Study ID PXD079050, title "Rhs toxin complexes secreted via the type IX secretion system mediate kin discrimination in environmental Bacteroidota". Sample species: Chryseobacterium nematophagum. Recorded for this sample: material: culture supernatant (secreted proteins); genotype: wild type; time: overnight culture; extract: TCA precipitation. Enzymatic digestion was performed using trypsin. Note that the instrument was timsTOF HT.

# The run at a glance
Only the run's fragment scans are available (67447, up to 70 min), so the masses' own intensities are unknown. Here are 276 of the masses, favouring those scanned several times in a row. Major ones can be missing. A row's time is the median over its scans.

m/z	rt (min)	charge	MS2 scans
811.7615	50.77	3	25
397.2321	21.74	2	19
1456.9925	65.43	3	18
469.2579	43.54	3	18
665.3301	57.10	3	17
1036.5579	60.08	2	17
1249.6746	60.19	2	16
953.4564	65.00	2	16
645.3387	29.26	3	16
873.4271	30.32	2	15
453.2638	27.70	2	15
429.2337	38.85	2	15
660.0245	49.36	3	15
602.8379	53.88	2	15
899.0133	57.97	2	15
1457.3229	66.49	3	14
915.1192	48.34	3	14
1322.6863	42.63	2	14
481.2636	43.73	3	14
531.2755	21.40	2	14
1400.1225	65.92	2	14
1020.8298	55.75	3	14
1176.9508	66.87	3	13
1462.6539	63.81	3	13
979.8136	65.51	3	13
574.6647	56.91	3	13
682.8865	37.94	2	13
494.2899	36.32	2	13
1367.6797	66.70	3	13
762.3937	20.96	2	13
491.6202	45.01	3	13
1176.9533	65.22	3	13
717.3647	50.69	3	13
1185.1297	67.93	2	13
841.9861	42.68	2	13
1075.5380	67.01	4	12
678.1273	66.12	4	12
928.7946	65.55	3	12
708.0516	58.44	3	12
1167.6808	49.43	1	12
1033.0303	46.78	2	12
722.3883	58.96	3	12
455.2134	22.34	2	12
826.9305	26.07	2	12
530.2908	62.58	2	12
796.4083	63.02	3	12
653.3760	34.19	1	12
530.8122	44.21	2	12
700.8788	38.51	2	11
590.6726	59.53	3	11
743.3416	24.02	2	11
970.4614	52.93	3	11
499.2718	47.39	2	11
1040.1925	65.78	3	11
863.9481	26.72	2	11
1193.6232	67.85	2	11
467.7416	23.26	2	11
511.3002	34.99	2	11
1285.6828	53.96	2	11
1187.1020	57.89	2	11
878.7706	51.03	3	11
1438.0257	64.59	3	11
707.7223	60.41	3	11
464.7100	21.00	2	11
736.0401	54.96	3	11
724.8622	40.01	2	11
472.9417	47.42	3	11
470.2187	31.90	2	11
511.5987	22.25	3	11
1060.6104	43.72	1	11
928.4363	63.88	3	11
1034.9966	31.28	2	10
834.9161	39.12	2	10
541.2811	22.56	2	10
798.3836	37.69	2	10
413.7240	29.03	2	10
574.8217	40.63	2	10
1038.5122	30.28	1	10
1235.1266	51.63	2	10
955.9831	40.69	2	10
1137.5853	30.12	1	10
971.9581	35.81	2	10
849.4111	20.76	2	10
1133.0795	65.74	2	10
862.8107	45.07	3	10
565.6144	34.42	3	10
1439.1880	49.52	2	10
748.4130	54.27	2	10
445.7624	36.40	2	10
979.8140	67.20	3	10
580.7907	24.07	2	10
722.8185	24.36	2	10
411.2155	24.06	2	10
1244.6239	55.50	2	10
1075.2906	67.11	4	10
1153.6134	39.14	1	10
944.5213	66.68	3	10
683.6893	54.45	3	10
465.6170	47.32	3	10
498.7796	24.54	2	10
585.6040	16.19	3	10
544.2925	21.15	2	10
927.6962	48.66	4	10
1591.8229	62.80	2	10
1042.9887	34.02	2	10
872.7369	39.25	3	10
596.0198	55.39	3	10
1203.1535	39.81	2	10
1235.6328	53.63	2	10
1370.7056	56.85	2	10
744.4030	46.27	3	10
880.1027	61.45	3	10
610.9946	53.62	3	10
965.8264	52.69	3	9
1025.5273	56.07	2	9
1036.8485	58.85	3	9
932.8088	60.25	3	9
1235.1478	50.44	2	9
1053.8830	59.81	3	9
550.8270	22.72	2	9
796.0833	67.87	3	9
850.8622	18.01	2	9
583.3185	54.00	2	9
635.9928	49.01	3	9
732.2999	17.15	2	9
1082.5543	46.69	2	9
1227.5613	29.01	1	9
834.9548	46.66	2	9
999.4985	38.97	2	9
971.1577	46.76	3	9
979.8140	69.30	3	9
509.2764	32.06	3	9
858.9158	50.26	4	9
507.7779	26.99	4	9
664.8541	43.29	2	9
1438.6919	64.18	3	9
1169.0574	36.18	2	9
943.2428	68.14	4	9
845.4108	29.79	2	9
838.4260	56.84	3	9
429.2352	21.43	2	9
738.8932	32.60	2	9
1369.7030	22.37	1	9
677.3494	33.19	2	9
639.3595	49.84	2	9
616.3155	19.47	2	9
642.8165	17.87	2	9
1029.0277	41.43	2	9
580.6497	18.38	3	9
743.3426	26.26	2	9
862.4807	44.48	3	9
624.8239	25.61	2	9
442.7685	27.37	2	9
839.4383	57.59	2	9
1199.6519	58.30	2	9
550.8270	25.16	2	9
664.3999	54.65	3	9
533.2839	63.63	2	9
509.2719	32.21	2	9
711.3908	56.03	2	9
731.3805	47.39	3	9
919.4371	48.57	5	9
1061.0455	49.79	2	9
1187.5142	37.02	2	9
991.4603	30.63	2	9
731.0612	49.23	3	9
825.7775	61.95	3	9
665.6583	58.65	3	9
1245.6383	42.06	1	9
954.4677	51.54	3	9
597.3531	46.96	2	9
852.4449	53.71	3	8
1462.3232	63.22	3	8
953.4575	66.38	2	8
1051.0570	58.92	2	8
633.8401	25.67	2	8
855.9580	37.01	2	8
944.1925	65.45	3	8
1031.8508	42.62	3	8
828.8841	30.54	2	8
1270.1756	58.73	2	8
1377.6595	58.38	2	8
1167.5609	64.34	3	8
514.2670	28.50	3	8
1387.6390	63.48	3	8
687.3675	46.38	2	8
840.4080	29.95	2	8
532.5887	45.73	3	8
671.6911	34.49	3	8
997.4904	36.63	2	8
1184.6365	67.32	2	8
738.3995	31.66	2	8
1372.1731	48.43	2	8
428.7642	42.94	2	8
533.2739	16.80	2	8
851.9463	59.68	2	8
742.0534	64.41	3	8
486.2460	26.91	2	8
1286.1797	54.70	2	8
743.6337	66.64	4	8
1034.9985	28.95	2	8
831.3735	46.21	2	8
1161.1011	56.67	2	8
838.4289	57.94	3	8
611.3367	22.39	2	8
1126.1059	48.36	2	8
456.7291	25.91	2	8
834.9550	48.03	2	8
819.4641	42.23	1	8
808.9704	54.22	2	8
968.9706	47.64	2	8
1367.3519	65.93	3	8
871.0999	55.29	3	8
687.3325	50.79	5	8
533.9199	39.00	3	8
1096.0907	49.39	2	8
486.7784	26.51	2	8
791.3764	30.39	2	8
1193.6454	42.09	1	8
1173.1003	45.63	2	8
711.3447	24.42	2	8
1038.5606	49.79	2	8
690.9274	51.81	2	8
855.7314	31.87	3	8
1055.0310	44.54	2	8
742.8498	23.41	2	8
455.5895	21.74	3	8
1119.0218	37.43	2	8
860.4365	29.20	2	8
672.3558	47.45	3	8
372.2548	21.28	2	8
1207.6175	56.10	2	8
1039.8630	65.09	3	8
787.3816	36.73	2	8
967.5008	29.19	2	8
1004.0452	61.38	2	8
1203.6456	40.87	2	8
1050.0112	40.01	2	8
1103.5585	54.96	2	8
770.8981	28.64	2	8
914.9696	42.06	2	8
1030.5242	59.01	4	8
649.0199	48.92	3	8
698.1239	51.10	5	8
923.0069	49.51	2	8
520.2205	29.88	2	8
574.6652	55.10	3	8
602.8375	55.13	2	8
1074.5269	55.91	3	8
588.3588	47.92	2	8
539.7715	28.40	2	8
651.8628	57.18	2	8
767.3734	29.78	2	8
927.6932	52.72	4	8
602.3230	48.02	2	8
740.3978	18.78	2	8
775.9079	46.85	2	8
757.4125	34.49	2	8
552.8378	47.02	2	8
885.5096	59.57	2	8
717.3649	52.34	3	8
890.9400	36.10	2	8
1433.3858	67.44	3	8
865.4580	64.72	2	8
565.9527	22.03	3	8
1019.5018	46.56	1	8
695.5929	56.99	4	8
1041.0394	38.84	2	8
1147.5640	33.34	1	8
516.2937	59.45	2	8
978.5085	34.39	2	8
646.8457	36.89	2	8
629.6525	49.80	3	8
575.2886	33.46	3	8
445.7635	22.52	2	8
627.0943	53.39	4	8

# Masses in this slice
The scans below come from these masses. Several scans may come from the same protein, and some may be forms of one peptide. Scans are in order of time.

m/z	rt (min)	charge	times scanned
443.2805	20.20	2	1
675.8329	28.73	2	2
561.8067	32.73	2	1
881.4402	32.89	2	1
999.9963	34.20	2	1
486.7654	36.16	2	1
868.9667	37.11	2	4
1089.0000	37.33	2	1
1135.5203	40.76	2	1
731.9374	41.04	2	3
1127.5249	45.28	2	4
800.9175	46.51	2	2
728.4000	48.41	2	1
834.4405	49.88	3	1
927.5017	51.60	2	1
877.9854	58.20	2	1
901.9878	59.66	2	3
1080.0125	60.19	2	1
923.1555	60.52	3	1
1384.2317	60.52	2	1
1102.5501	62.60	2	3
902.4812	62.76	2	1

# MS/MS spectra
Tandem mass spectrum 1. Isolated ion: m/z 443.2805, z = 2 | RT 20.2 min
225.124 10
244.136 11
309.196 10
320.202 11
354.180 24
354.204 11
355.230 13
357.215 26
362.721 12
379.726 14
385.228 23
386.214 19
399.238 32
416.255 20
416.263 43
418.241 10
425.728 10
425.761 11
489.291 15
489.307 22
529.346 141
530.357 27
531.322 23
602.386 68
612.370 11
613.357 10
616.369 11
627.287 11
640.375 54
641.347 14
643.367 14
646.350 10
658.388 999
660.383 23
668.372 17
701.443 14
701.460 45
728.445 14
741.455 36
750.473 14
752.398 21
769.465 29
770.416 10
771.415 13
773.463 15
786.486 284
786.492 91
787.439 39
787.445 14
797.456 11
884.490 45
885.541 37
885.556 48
Likeliest peptide: VKEILQR, 99%
Protein: ATP synthase subunit beta (atpD, A0A3M7L8I3)
Fragment assignments: b3 = 357.215 | y6-NH3++ = 385.228 | y3-NH3 = 399.238 | y3 = 416.263 | y4 = 529.346 | y5-H2O = 640.375 | y5 = 658.388 | y6-NH3 = 769.465 | y6 = 786.486 | parent = 885.556

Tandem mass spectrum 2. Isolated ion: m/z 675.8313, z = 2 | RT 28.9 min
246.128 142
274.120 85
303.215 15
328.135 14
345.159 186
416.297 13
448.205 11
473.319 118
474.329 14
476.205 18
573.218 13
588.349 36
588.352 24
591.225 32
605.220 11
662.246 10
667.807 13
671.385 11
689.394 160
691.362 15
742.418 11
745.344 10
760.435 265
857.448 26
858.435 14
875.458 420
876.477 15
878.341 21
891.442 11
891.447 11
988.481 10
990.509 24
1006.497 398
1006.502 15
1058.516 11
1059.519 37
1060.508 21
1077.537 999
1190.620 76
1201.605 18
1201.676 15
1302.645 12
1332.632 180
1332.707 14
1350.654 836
Likeliest peptide: C[Carbamidomethyl]IAMDATDGLKR, 99%
Protein: ATP synthase subunit beta (atpD, A0A3M7L8I3)
Fragment assignments: a2 = 246.128 | b2 = 274.120 | y2 = 303.215 | b3 = 345.159 | y3 = 416.297 | a4 = 448.205 | y4 = 473.319 | b4 = 476.205 | b5-H2O = 573.218 | y5 = 588.349 | b5 = 591.225 | y6-H2O = 671.385 | y6 = 689.394 | y7-H2O = 742.418 | y7 = 760.435 | y8-H2O = 857.448 | y8-NH3 = 858.435 | y8 = 875.458 | b8 = 878.341 | y9-H2O = 988.481 | y9 = 1006.497 | y10-H2O = 1059.519 | y10-NH3 = 1060.508 | y10 = 1077.537 | y11 = 1190.620 | parent = 1350.654

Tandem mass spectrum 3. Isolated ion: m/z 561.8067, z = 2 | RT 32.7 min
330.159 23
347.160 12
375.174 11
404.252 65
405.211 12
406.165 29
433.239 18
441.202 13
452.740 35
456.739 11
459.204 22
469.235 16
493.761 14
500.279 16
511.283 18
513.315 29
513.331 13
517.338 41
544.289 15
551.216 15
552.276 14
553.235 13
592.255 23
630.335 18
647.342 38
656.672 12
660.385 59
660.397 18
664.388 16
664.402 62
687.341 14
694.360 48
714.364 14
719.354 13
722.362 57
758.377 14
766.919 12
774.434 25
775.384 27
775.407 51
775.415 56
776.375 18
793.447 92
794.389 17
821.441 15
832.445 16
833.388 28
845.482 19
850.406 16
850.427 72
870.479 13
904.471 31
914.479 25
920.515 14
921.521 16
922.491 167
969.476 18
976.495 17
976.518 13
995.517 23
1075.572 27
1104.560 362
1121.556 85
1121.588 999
Likeliest peptide: SLEEFIKEK, 99%
Protein: Fumarate hydratase class I (D1631_04175, A0A3M7TEX2)
Fragment assignments: y3 = 404.252 | b4-H2O = 441.202 | y7-H2O++ = 452.740 | b4 = 459.204 | y4 = 517.338 | y5 = 664.402 | b6 = 719.354 | y6 = 793.447 | y7-H2O = 904.471 | y7 = 922.491 | b8 = 976.495

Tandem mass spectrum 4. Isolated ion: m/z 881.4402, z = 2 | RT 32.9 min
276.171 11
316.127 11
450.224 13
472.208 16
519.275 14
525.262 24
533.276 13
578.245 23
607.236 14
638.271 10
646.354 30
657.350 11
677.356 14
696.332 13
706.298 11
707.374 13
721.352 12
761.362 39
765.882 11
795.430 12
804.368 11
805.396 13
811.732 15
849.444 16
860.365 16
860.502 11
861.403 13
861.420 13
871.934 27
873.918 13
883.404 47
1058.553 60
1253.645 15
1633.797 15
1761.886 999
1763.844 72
Likeliest peptide: KLEGNFDYYIKDTR, 90%
Protein: SusC/RagA family TonB-linked outer membrane protein (D1632_03595, A0A3M7LG26)
Fragment assignments: y2 = 276.171 | b5-NH3 = 525.262 | b11-H2O++ = 677.356 | y11++ = 696.332 | y6 = 795.430 | y13 = 1633.797 | parent = 1761.886

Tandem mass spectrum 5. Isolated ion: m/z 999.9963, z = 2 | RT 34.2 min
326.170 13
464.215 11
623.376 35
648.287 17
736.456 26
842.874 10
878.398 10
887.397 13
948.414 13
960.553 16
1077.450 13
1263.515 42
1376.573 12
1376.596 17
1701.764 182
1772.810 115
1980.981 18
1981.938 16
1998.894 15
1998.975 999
Likeliest peptide: ILAPEVIGEEHYNC[Carbamidomethyl]AQR, 90%
Protein: ATP synthase subunit beta (atpD, A0A3M7L8I3)
Fragment assignments: int. PEV = 326.170 | b6 = 623.376 | y5 = 648.287 | b7 = 736.456 | y14-NH3++ = 842.874 | y15-NH3++ = 878.398 | y7 = 948.414 | y8 = 1077.450 | y10 = 1263.515 | y11 = 1376.596 | y14 = 1701.764 | y15 = 1772.810 | parent = 1998.975

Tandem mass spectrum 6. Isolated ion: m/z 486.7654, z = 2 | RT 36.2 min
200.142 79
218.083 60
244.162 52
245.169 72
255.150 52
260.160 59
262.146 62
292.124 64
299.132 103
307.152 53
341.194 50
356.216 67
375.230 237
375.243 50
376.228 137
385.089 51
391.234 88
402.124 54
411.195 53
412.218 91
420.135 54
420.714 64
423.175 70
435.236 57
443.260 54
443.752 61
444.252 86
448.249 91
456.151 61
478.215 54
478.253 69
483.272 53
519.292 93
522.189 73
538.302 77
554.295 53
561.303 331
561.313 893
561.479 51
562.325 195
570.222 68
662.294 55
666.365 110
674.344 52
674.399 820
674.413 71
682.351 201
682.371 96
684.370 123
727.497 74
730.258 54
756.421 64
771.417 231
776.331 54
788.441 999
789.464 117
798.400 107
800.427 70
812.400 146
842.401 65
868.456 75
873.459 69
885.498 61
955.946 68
Likeliest peptide: SPNLWLSR, 99%
Protein: SusC/RagA family TonB-linked outer membrane protein (D1632_03595, A0A3M7LG26)
Fragment assignments: y2 = 262.146 | b3 = 299.132 | y3 = 375.230 | b4 = 412.218 | parent-NH3++ = 478.253 | y4 = 561.313 | y5 = 674.399 | y6-NH3 = 771.417 | y6 = 788.441 | b7 = 798.400 | y7-NH3 = 868.456 | y7 = 885.498

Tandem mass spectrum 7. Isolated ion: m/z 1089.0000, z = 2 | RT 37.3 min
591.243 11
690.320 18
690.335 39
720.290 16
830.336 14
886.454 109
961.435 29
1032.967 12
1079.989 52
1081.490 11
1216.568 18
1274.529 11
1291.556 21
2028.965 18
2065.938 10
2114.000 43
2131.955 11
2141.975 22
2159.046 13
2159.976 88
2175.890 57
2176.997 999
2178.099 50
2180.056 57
Likeliest peptide: GM[Oxidation]GLTDEQINSEPVNTNWR, 90%
Protein: SusC/RagA family TonB-linked outer membrane protein (D1632_03595, A0A3M7LG26)
Fragment assignments: b6 = 591.243 | y5 = 690.335 | b7 = 720.290 | b8-H2O = 830.336 | y7 = 886.454 | b9 = 961.435 | parent-H2O++ = 1079.989 | y10 = 1216.568 | b12-NH3 = 1274.529 | b12 = 1291.556 | parent = 2176.997

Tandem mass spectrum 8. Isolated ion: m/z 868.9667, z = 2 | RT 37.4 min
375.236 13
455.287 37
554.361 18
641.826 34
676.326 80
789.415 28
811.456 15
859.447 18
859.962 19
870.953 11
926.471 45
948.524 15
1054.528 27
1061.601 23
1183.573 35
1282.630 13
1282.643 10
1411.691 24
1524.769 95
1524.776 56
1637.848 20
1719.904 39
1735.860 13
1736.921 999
Likeliest peptide: VILEVEQHIGEDTVR, 99%
Protein: ATP synthase subunit beta (atpD, A0A3M7L8I3)
Fragment assignments: y3 = 375.236 | b4 = 455.287 | b5 = 554.361 | y11++ = 641.826 | y6 = 676.326 | y7 = 789.415 | b7 = 811.456 | parent-H2O++ = 859.962 | y8 = 926.471 | b8 = 948.524 | y9 = 1054.528 | b9 = 1061.601 | y10 = 1183.573 | y11 = 1282.643 | y12 = 1411.691 | y13 = 1524.769 | y14 = 1637.848 | parent = 1736.921

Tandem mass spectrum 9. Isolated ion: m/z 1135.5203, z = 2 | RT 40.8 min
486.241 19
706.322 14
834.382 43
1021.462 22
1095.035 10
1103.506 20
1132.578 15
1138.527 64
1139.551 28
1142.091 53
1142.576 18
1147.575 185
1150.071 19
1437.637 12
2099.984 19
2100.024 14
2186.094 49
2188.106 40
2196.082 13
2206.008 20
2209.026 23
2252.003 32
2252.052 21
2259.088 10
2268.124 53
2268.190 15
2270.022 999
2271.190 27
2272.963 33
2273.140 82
Likeliest peptide: MPSAVGYQPTLASEM[Oxidation]GAMQER, 35%; else MPSAVGYQPTLASEMGAM[Oxidation]QER, 25%; else another sequence or form, 40%
Positional isomers that this scan does not fully resolve.
Protein: ATP synthase subunit beta (atpD, A0A3M7L8I3), if the peptide is right
Fragment assignments for the first candidate: b5 = 486.241 | b7 = 706.322 | b8 = 834.382 | y19++ = 1021.462 | parent = 2270.022

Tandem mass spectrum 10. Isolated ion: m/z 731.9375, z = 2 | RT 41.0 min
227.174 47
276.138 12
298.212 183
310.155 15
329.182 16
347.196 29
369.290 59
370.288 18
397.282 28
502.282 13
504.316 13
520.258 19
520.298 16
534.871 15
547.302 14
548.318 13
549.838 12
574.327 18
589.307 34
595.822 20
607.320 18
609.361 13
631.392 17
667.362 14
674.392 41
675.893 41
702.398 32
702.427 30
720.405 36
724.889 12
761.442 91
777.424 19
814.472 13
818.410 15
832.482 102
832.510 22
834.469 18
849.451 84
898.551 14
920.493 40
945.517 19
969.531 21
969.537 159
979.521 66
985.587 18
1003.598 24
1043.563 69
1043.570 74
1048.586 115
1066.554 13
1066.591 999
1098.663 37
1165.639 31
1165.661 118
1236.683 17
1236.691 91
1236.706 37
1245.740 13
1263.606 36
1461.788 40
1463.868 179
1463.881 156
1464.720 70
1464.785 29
Likeliest peptide: LLAVPHATLSIEAK, 99%
Protein: TraR/DksA family transcriptional regulator (D1631_04570, A0A3M7TCP6)
Fragment assignments: b2 = 227.174 | b3 = 298.212 | y3-H2O = 329.182 | y3 = 347.196 | a4 = 369.290 | b4 = 397.282 | y5 = 547.302 | b11-H2O++ = 549.838 | y11-H2O++ = 574.327 | int. PHATLS = 607.320 | b6 = 631.392 | b7 = 702.427 | y7 = 761.442 | y8-H2O = 814.472 | y8 = 832.482 | b9-H2O = 898.551 | y9 = 969.537 | b10-H2O = 985.587 | b10 = 1003.598 | y10-H2O = 1048.586 | y10 = 1066.591 | b11-H2O = 1098.663 | y11 = 1165.661 | y12 = 1236.691 | b12 = 1245.740

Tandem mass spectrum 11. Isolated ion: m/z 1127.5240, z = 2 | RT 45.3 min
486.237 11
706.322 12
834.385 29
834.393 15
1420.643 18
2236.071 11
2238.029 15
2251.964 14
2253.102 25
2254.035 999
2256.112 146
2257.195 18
Likeliest peptide: MPSAVGYQPTLASEMGAMQER, 60%; else another sequence or form, 40%
Protein: ATP synthase subunit beta (atpD, A0A3M7L8I3), if the peptide is right
Fragment assignments: b5 = 486.237 | b7 = 706.322 | b8 = 834.385 | y13 = 1420.643 | parent = 2254.035

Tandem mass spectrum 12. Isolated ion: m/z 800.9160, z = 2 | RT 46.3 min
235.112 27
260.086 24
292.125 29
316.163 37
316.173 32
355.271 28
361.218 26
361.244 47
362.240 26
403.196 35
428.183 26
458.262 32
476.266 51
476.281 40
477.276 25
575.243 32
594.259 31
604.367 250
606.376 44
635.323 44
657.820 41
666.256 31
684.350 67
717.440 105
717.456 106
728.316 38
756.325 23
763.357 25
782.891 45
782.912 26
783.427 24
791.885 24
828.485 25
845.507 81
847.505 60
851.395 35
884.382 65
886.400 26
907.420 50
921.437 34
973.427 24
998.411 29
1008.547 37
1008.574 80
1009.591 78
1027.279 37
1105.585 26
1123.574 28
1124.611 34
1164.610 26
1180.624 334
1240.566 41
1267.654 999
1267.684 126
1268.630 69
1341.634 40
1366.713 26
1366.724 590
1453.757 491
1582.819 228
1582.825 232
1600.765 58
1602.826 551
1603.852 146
Likeliest peptide: no confident match

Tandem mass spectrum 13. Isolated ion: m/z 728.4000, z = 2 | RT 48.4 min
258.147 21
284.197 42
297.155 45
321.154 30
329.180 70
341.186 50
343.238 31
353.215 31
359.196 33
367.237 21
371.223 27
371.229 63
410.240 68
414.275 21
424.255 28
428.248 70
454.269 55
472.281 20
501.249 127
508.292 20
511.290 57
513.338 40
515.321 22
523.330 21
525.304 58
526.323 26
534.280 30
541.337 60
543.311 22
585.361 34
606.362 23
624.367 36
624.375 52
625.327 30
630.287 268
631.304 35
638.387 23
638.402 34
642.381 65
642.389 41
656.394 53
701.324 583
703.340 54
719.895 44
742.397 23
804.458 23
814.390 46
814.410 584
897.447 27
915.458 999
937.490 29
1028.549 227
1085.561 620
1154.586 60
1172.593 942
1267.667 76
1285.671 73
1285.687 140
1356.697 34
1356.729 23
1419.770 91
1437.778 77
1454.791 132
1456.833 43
Likeliest peptide: VALSGLTLAEYYR, 99%
Protein: ATP synthase subunit beta (atpD, A0A3M7L8I3)
Fragment assignments: int. LSG = 258.147 | b3 = 284.197 | y2-NH3 = 321.154 | int. ALSG = 329.180 | b4-H2O = 353.215 | b4 = 371.229 | b5-H2O = 410.240 | b5 = 428.248 | y3 = 501.249 | a6 = 513.338 | b6-H2O = 523.330 | y9-H2O++ = 534.280 | b6 = 541.337 | b7-H2O = 624.375 | y4 = 630.287 | b7 = 642.381 | y5 = 701.324 | y6 = 814.410 | y7-H2O = 897.447 | y7 = 915.458 | y8 = 1028.549 | y9 = 1085.561 | y10-H2O = 1154.586 | y10 = 1172.593 | y11-H2O = 1267.667 | y11 = 1285.671 | y12 = 1356.729

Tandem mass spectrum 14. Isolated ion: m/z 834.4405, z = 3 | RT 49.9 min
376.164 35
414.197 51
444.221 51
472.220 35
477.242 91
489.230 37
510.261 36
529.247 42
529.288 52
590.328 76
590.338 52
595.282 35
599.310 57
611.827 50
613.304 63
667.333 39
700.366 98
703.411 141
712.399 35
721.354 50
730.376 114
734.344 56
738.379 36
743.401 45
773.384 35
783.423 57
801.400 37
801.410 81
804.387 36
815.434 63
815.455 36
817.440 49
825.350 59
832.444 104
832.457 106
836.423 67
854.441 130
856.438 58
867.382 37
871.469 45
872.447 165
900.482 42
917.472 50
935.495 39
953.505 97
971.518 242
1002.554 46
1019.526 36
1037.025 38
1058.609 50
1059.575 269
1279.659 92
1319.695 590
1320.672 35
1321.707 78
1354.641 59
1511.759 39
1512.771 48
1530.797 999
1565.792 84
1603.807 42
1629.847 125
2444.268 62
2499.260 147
Likeliest peptide: AVAAQSATTAVPNPYGGLEILSNTR, 99%
Protein: SusC/RagA family TonB-linked outer membrane protein (D1632_03595, A0A3M7LG26)
Fragment assignments: int. PNPY = 472.220 | y4 = 477.242 | b6-H2O = 510.261 | y5 = 590.328 | b7 = 599.310 | y11++ = 611.827 | b8 = 700.366 | y6 = 703.411 | b9 = 801.410 | y15++ = 815.434 | y7 = 832.457 | b10-H2O = 854.441 | b10 = 872.447 | b11-H2O = 953.505 | b11 = 971.518 | y9 = 1002.554 | y10 = 1059.575 | b14 = 1279.659 | y12 = 1319.695 | y14-H2O = 1512.771 | y14 = 1530.797 | y15 = 1629.847

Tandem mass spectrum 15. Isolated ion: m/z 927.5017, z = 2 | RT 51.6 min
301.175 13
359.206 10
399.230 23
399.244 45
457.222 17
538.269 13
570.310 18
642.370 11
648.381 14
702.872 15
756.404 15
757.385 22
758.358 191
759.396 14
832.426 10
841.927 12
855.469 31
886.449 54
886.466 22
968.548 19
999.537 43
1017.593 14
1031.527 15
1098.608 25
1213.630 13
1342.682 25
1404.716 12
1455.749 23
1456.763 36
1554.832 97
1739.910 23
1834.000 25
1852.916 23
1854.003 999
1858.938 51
Likeliest peptide: IWVLEDVLKPGNMPSR, 99%
Protein: SusC/RagA family TonB-linked outer membrane protein (D1632_03595, A0A3M7LG26)
Fragment assignments: y3 = 359.206 | b3 = 399.244 | b6 = 756.404 | y7 = 758.358 | b7 = 855.469 | y8 = 886.449 | b8 = 968.548 | y9 = 999.537 | y10 = 1098.608 | y11 = 1213.630 | y12 = 1342.682 | y13 = 1455.749 | y13 iso1 = 1456.763 | y14 = 1554.832 | parent = 1854.003

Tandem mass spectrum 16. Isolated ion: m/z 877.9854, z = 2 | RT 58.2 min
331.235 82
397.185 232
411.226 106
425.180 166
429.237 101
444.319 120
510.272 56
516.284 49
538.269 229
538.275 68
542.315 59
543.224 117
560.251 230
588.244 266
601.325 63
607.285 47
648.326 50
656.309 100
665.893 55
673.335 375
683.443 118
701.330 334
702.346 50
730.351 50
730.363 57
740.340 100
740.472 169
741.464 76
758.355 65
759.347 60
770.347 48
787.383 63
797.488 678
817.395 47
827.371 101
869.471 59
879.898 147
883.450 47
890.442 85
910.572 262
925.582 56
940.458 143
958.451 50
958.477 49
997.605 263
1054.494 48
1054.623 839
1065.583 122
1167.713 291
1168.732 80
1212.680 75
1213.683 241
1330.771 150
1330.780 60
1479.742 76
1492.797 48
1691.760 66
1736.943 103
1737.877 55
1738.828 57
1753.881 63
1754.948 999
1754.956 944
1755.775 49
Likeliest peptide: YGGFYLGSIGGPAAILAK, 99%
Protein: Fumarate hydratase class I (D1631_04175, A0A3M7TEX2)
Fragment assignments: y3 = 331.235 | a4 = 397.185 | b4 = 425.180 | y4 = 444.319 | a5 = 560.251 | b5 = 588.244 | y14++ = 665.893 | a6 = 673.335 | y7 = 683.443 | b6 = 701.330 | b7-H2O = 740.340 | y8 = 740.472 | b7 = 758.355 | y9 = 797.488 | b8-H2O = 827.371 | parent-NH3++ = 869.471 | y10 = 910.572 | b9-H2O = 940.458 | b9 = 958.477 | y11 = 997.605 | b11-H2O = 1054.494 | y12 = 1054.623 | y13 = 1167.713 | y14 = 1330.771 | parent = 1754.948

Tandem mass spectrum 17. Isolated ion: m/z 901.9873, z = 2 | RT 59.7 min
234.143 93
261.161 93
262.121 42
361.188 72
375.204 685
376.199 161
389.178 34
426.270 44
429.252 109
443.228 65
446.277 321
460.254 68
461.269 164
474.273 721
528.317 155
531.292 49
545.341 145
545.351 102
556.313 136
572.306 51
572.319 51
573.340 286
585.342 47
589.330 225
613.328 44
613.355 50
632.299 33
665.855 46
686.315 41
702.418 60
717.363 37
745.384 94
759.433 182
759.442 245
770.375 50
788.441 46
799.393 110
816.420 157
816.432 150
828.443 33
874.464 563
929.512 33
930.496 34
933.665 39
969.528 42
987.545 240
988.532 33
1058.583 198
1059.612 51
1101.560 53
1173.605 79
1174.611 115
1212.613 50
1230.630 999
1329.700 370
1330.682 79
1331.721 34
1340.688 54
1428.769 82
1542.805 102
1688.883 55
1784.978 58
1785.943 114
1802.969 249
Likeliest peptide: LFNVVGDAIDGLQNISK, 99%
Protein: ATP synthase subunit beta (atpD, A0A3M7L8I3)
Fragment assignments: y2 = 234.143 | b2 = 261.161 | int. FNV = 361.188 | b3 = 375.204 | int. QNIS = 443.228 | a4 = 446.277 | int. FNVV = 460.254 | y4 = 461.269 | b4 = 474.273 | a5 = 545.341 | b5-NH3 = 556.313 | y5-NH3 = 572.306 | b5 = 573.340 | y5 = 589.330 | b6-NH3 = 613.328 | y6 = 702.418 | b7 = 745.384 | y7 = 759.433 | b8-NH3 = 799.393 | b8 = 816.420 | y8 = 874.464 | b9 = 929.512 | y9-H2O = 969.528 | y9 = 987.545 | y10 = 1058.583 | b11 = 1101.560 | y11 = 1173.605 | y12-H2O = 1212.613 | y12 = 1230.630 | y13 = 1329.700 | y14 = 1428.769 | y15 = 1542.805 | parent = 1802.969

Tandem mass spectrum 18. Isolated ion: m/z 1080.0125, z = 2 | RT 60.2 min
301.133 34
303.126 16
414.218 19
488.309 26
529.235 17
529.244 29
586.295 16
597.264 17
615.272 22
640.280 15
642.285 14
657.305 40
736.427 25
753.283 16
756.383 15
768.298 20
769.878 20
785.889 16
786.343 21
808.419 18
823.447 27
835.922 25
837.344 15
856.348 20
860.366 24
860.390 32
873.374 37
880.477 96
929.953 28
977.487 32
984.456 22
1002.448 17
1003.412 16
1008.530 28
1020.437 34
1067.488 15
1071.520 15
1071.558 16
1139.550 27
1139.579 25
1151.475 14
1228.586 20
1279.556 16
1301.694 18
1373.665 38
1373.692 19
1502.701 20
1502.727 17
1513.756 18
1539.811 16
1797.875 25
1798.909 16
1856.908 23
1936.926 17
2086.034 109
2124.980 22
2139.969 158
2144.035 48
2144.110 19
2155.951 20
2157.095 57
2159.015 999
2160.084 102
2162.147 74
Likeliest peptide: WNLDQESFMQGSTFDLLK, 99%
Protein: SusC/RagA family TonB-linked outer membrane protein (D1632_03595, A0A3M7LG26)
Fragment assignments: b2 = 301.133 | b3 = 414.218 | y4 = 488.309 | b4 = 529.244 | b5-NH3 = 640.280 | b5 = 657.305 | y6 = 736.427 | b6 = 786.343 | y7 = 823.447 | b7-NH3 = 856.348 | b7 = 873.374 | y8 = 880.477 | y16++ = 929.953 | b8-H2O = 1002.448 | b8-NH3 = 1003.412 | y9 = 1008.530 | b8 = 1020.437 | y10 = 1139.579 | b9 = 1151.475 | b10 = 1279.556 | y12 = 1373.665 | y13 = 1502.727 | parent = 2159.015

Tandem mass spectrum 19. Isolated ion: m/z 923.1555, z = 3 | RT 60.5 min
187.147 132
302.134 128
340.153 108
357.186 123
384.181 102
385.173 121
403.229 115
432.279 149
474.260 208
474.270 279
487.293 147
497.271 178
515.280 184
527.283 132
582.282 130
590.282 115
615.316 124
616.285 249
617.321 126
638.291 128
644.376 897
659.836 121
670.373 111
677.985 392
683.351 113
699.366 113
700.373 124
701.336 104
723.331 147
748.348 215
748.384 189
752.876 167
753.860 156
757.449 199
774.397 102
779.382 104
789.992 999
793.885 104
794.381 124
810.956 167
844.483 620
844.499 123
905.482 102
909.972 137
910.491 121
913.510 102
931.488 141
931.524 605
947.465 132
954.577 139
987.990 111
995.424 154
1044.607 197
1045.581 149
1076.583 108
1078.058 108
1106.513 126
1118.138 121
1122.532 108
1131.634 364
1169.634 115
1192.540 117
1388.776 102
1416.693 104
Likeliest peptide: TLNSVTTGYNNTLGSLSLSSIGIADLR, 90%
Protein: SusC/RagA family TonB-linked outer membrane protein (D1632_03595, A0A3M7LG26)
Fragment assignments: a2 = 187.147 | y3 = 403.229 | y4 = 474.270 | b5-H2O = 497.271 | b5 = 515.280 | y6 = 644.376 | b7-H2O = 699.366 | y7 = 757.449 | b8 = 774.397 | y8 = 844.483 | y9-H2O = 913.510 | y9 = 931.524 | y10 = 1044.607 | y21++ = 1076.583 | y11 = 1131.634 | y14 = 1388.776

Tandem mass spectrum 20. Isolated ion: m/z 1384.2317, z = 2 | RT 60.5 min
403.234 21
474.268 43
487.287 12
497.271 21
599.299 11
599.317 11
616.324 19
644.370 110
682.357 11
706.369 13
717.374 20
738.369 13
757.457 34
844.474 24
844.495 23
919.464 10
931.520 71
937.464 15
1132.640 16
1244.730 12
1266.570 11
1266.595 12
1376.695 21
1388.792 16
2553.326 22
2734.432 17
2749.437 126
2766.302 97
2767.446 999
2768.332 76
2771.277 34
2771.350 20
Same neutral mass as scan 19, in a different charge state and at about the same time. The peaks in common include scan 19's y3, y4, y6, y7, y8, y9 and y14.
Likeliest peptide: TLNSVTTGYNNTLGSLSLSSIGIADLR, 99%
Protein: SusC/RagA family TonB-linked outer membrane protein (D1632_03595, A0A3M7LG26)
Fragment assignments: y3 = 403.234 | y4 = 474.268 | b5-H2O = 497.271 | b6-NH3 = 599.299 | b6 = 616.324 | y6 = 644.370 | b7 = 717.374 | y7 = 757.457 | y8 = 844.495 | b9-H2O = 919.464 | y9 = 931.520 | b9 = 937.464 | y12 = 1244.730 | b12 = 1266.595 | y14 = 1388.792 | y25 = 2553.326 | parent = 2767.446

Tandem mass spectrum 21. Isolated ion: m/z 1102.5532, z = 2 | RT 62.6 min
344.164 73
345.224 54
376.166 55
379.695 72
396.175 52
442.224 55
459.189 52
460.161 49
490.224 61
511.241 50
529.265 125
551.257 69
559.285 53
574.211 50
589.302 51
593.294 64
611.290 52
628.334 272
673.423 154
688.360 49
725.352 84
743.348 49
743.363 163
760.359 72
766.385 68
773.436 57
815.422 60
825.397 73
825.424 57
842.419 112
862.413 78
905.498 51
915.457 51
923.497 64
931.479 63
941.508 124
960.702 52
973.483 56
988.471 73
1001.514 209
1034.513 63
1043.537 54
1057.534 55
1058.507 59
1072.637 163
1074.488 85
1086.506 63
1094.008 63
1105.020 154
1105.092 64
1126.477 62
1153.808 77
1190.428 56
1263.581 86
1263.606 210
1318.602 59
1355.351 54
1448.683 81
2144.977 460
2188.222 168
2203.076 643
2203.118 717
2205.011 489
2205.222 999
Likeliest peptide: DNIVSVDVVDFPELGMEAVR, 90%
Protein: Fumarate hydratase class I (D1631_04175, A0A3M7TEX2)
Fragment assignments: y3 = 345.224 | b4 = 442.224 | b5 = 529.265 | b6 = 628.334 | b7-H2O = 725.352 | b7 = 743.363 | b8-NH3 = 825.397 | b8 = 842.419 | b9-H2O = 923.497 | y17++ = 931.479 | b9 = 941.508 | y9 = 1001.514 | y11 = 1263.606

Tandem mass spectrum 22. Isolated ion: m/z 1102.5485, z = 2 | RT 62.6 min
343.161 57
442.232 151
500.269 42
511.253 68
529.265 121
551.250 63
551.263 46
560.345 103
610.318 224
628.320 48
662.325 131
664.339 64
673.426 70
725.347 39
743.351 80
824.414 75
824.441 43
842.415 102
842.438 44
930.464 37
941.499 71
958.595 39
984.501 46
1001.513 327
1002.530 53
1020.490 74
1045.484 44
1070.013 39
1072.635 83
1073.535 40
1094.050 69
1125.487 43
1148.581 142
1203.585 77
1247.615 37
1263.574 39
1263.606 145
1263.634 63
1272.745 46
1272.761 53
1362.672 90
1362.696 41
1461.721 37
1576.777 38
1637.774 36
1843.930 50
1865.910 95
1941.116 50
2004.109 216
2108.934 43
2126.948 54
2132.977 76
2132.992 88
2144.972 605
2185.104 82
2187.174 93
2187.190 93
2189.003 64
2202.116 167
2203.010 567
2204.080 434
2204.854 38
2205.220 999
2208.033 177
Same precursor as scan 21 and at about the same time. Recurring here: that scan's b4, b5, b6, b7, b8, b9, y9 and y11.
Likeliest peptide: DNIVSVDVVDFPELGMEAVR, 99%
Protein: Fumarate hydratase class I (D1631_04175, A0A3M7TEX2)
Fragment assignments: b3 = 343.161 | b4 = 442.232 | b5-H2O = 511.253 | b5 = 529.265 | b6-H2O = 610.318 | b6 = 628.320 | y6 = 662.325 | b7-H2O = 725.347 | b7 = 743.351 | b8-H2O = 824.414 | b8 = 842.415 | b9 = 941.499 | y9-NH3 = 984.501 | y9 = 1001.513 | parent-NH3++ = 1094.050 | y10 = 1148.581 | b11 = 1203.585 | y11 = 1263.606 | y12 = 1362.672 | y13 = 1461.721 | y14 = 1576.777 | y17-H2O = 1843.930 | parent = 2204.080
Probably mixed in: TVVGSFNDITVNTAIISNIVK, charge 2, m/z 1103.11; its peaks: y6 = 673.426 | y9 = 958.595 | y10 = 1072.635 | y12 = 1272.745

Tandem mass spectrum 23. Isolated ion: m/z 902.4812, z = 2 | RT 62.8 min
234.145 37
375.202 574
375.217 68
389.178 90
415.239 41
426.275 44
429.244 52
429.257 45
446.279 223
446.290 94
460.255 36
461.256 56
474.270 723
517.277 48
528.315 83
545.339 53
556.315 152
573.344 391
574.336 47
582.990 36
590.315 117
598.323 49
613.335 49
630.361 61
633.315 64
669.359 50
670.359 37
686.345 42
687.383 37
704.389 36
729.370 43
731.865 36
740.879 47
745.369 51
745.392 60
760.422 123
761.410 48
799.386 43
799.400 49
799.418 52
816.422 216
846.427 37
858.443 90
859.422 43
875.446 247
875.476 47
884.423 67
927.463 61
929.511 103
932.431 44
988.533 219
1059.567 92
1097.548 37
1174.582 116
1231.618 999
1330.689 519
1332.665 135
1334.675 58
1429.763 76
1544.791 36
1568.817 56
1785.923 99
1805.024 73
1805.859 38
Relative to scan 17, the neutral mass is about 0.99 Da heavier. The peaks in common include scan 17's b3, b4, b5, b7, b8, b9 and y2. Shifted by that mass: scan 17's y5 to 590.315, y7 to 760.422, y8 to 875.446, y9 to 988.533, y10 to 1059.567.
Likeliest peptide: LFNVVGDAIDGLQ[Deamidated]NISK, 60%; else LFNVVGDAIDGLQN[Deamidated]ISK, 35%
Positional isomers that this scan does not fully resolve.
Protein: ATP synthase subunit beta (atpD, A0A3M7L8I3)
Fragment assignments for the first candidate: y2 = 234.145 | b3 = 375.202 | a4 = 446.279 | int. FNVV = 460.255 | b4 = 474.270 | b5-NH3 = 556.315 | b5 = 573.344 | y5 = 590.315 | b6-NH3 = 613.335 | b6 = 630.361 | b7 = 745.392 | y7 = 760.422 | b8-NH3 = 799.400 | b8 = 816.422 | y8 = 875.446 | b9 = 929.511 | y9 = 988.533 | y10 = 1059.567 | y11 = 1174.582 | y12 = 1231.618 | y13 = 1330.689 | y14 = 1429.763

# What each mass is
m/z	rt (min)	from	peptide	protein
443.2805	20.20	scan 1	VKEILQR	atpD
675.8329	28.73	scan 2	C[Carbamidomethyl]IAMDATDGLKR	atpD
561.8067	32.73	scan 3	SLEEFIKEK	Fumarate hydratase class I (A0A3M7TEX2)
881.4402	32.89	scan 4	KLEGNFDYYIKDTR	SusC/RagA family TonB-linked outer membrane protein (A0A3M7LG26)
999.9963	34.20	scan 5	ILAPEVIGEEHYNC[Carbamidomethyl]AQR	atpD
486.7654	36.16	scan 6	SPNLWLSR	SusC/RagA family TonB-linked outer membrane protein (A0A3M7LG26)
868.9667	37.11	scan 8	VILEVEQHIGEDTVR	atpD
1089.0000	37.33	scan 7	GM[Oxidation]GLTDEQINSEPVNTNWR	SusC/RagA family TonB-linked outer membrane protein (A0A3M7LG26)
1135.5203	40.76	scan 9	MPSAVGYQPTLASEM[Oxidation]GAMQER (only a guess)	atpD, if the peptide is right
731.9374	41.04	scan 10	LLAVPHATLSIEAK	TraR/DksA family transcriptional regulator (A0A3M7TCP6)
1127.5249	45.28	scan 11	MPSAVGYQPTLASEMGAMQER (uncertain)	atpD, if the peptide is right
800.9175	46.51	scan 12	unassigned	-
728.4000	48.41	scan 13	VALSGLTLAEYYR	atpD
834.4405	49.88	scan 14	AVAAQSATTAVPNPYGGLEILSNTR	SusC/RagA family TonB-linked outer membrane protein (A0A3M7LG26)
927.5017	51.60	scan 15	IWVLEDVLKPGNMPSR	SusC/RagA family TonB-linked outer membrane protein (A0A3M7LG26)
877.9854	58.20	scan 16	YGGFYLGSIGGPAAILAK	Fumarate hydratase class I (A0A3M7TEX2)
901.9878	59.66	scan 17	LFNVVGDAIDGLQNISK	atpD
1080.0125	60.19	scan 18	WNLDQESFMQGSTFDLLK	SusC/RagA family TonB-linked outer membrane protein (A0A3M7LG26)
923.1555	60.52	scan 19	TLNSVTTGYNNTLGSLSLSSIGIADLR	SusC/RagA family TonB-linked outer membrane protein (A0A3M7LG26)
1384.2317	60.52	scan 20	TLNSVTTGYNNTLGSLSLSSIGIADLR	SusC/RagA family TonB-linked outer membrane protein (A0A3M7LG26)
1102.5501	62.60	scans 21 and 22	DNIVSVDVVDFPELGMEAVR	Fumarate hydratase class I (A0A3M7TEX2)
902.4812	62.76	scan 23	LFNVVGDAIDGLQ[Deamidated]NISK (site uncertain)	atpD

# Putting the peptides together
- Scans 1, 2, 5, 8, 13, 17 and 23: 6 peptides of ATP synthase subunit beta (atpD, A0A3M7L8I3). These scans cover residues 44-70, 93-109, 252-264 and 381-404 of its 502 residues. Scans 9 and 11 may belong here too.
- Scans 3, 16, 21 and 22: 3 peptides of Fumarate hydratase class I (D1631_04175, A0A3M7TEX2). These scans cover residues 204-212 and 472-509 of its 535 residues.
- Scans 4, 6, 7, 14, 15, 18, 19 and 20: 7 peptides of SusC/RagA family TonB-linked outer membrane protein (D1632_03595, A0A3M7LG26). These scans cover residues 212-230, 359-374, 414-446, 573-590, 622-648 and 667-680 of its 962 residues.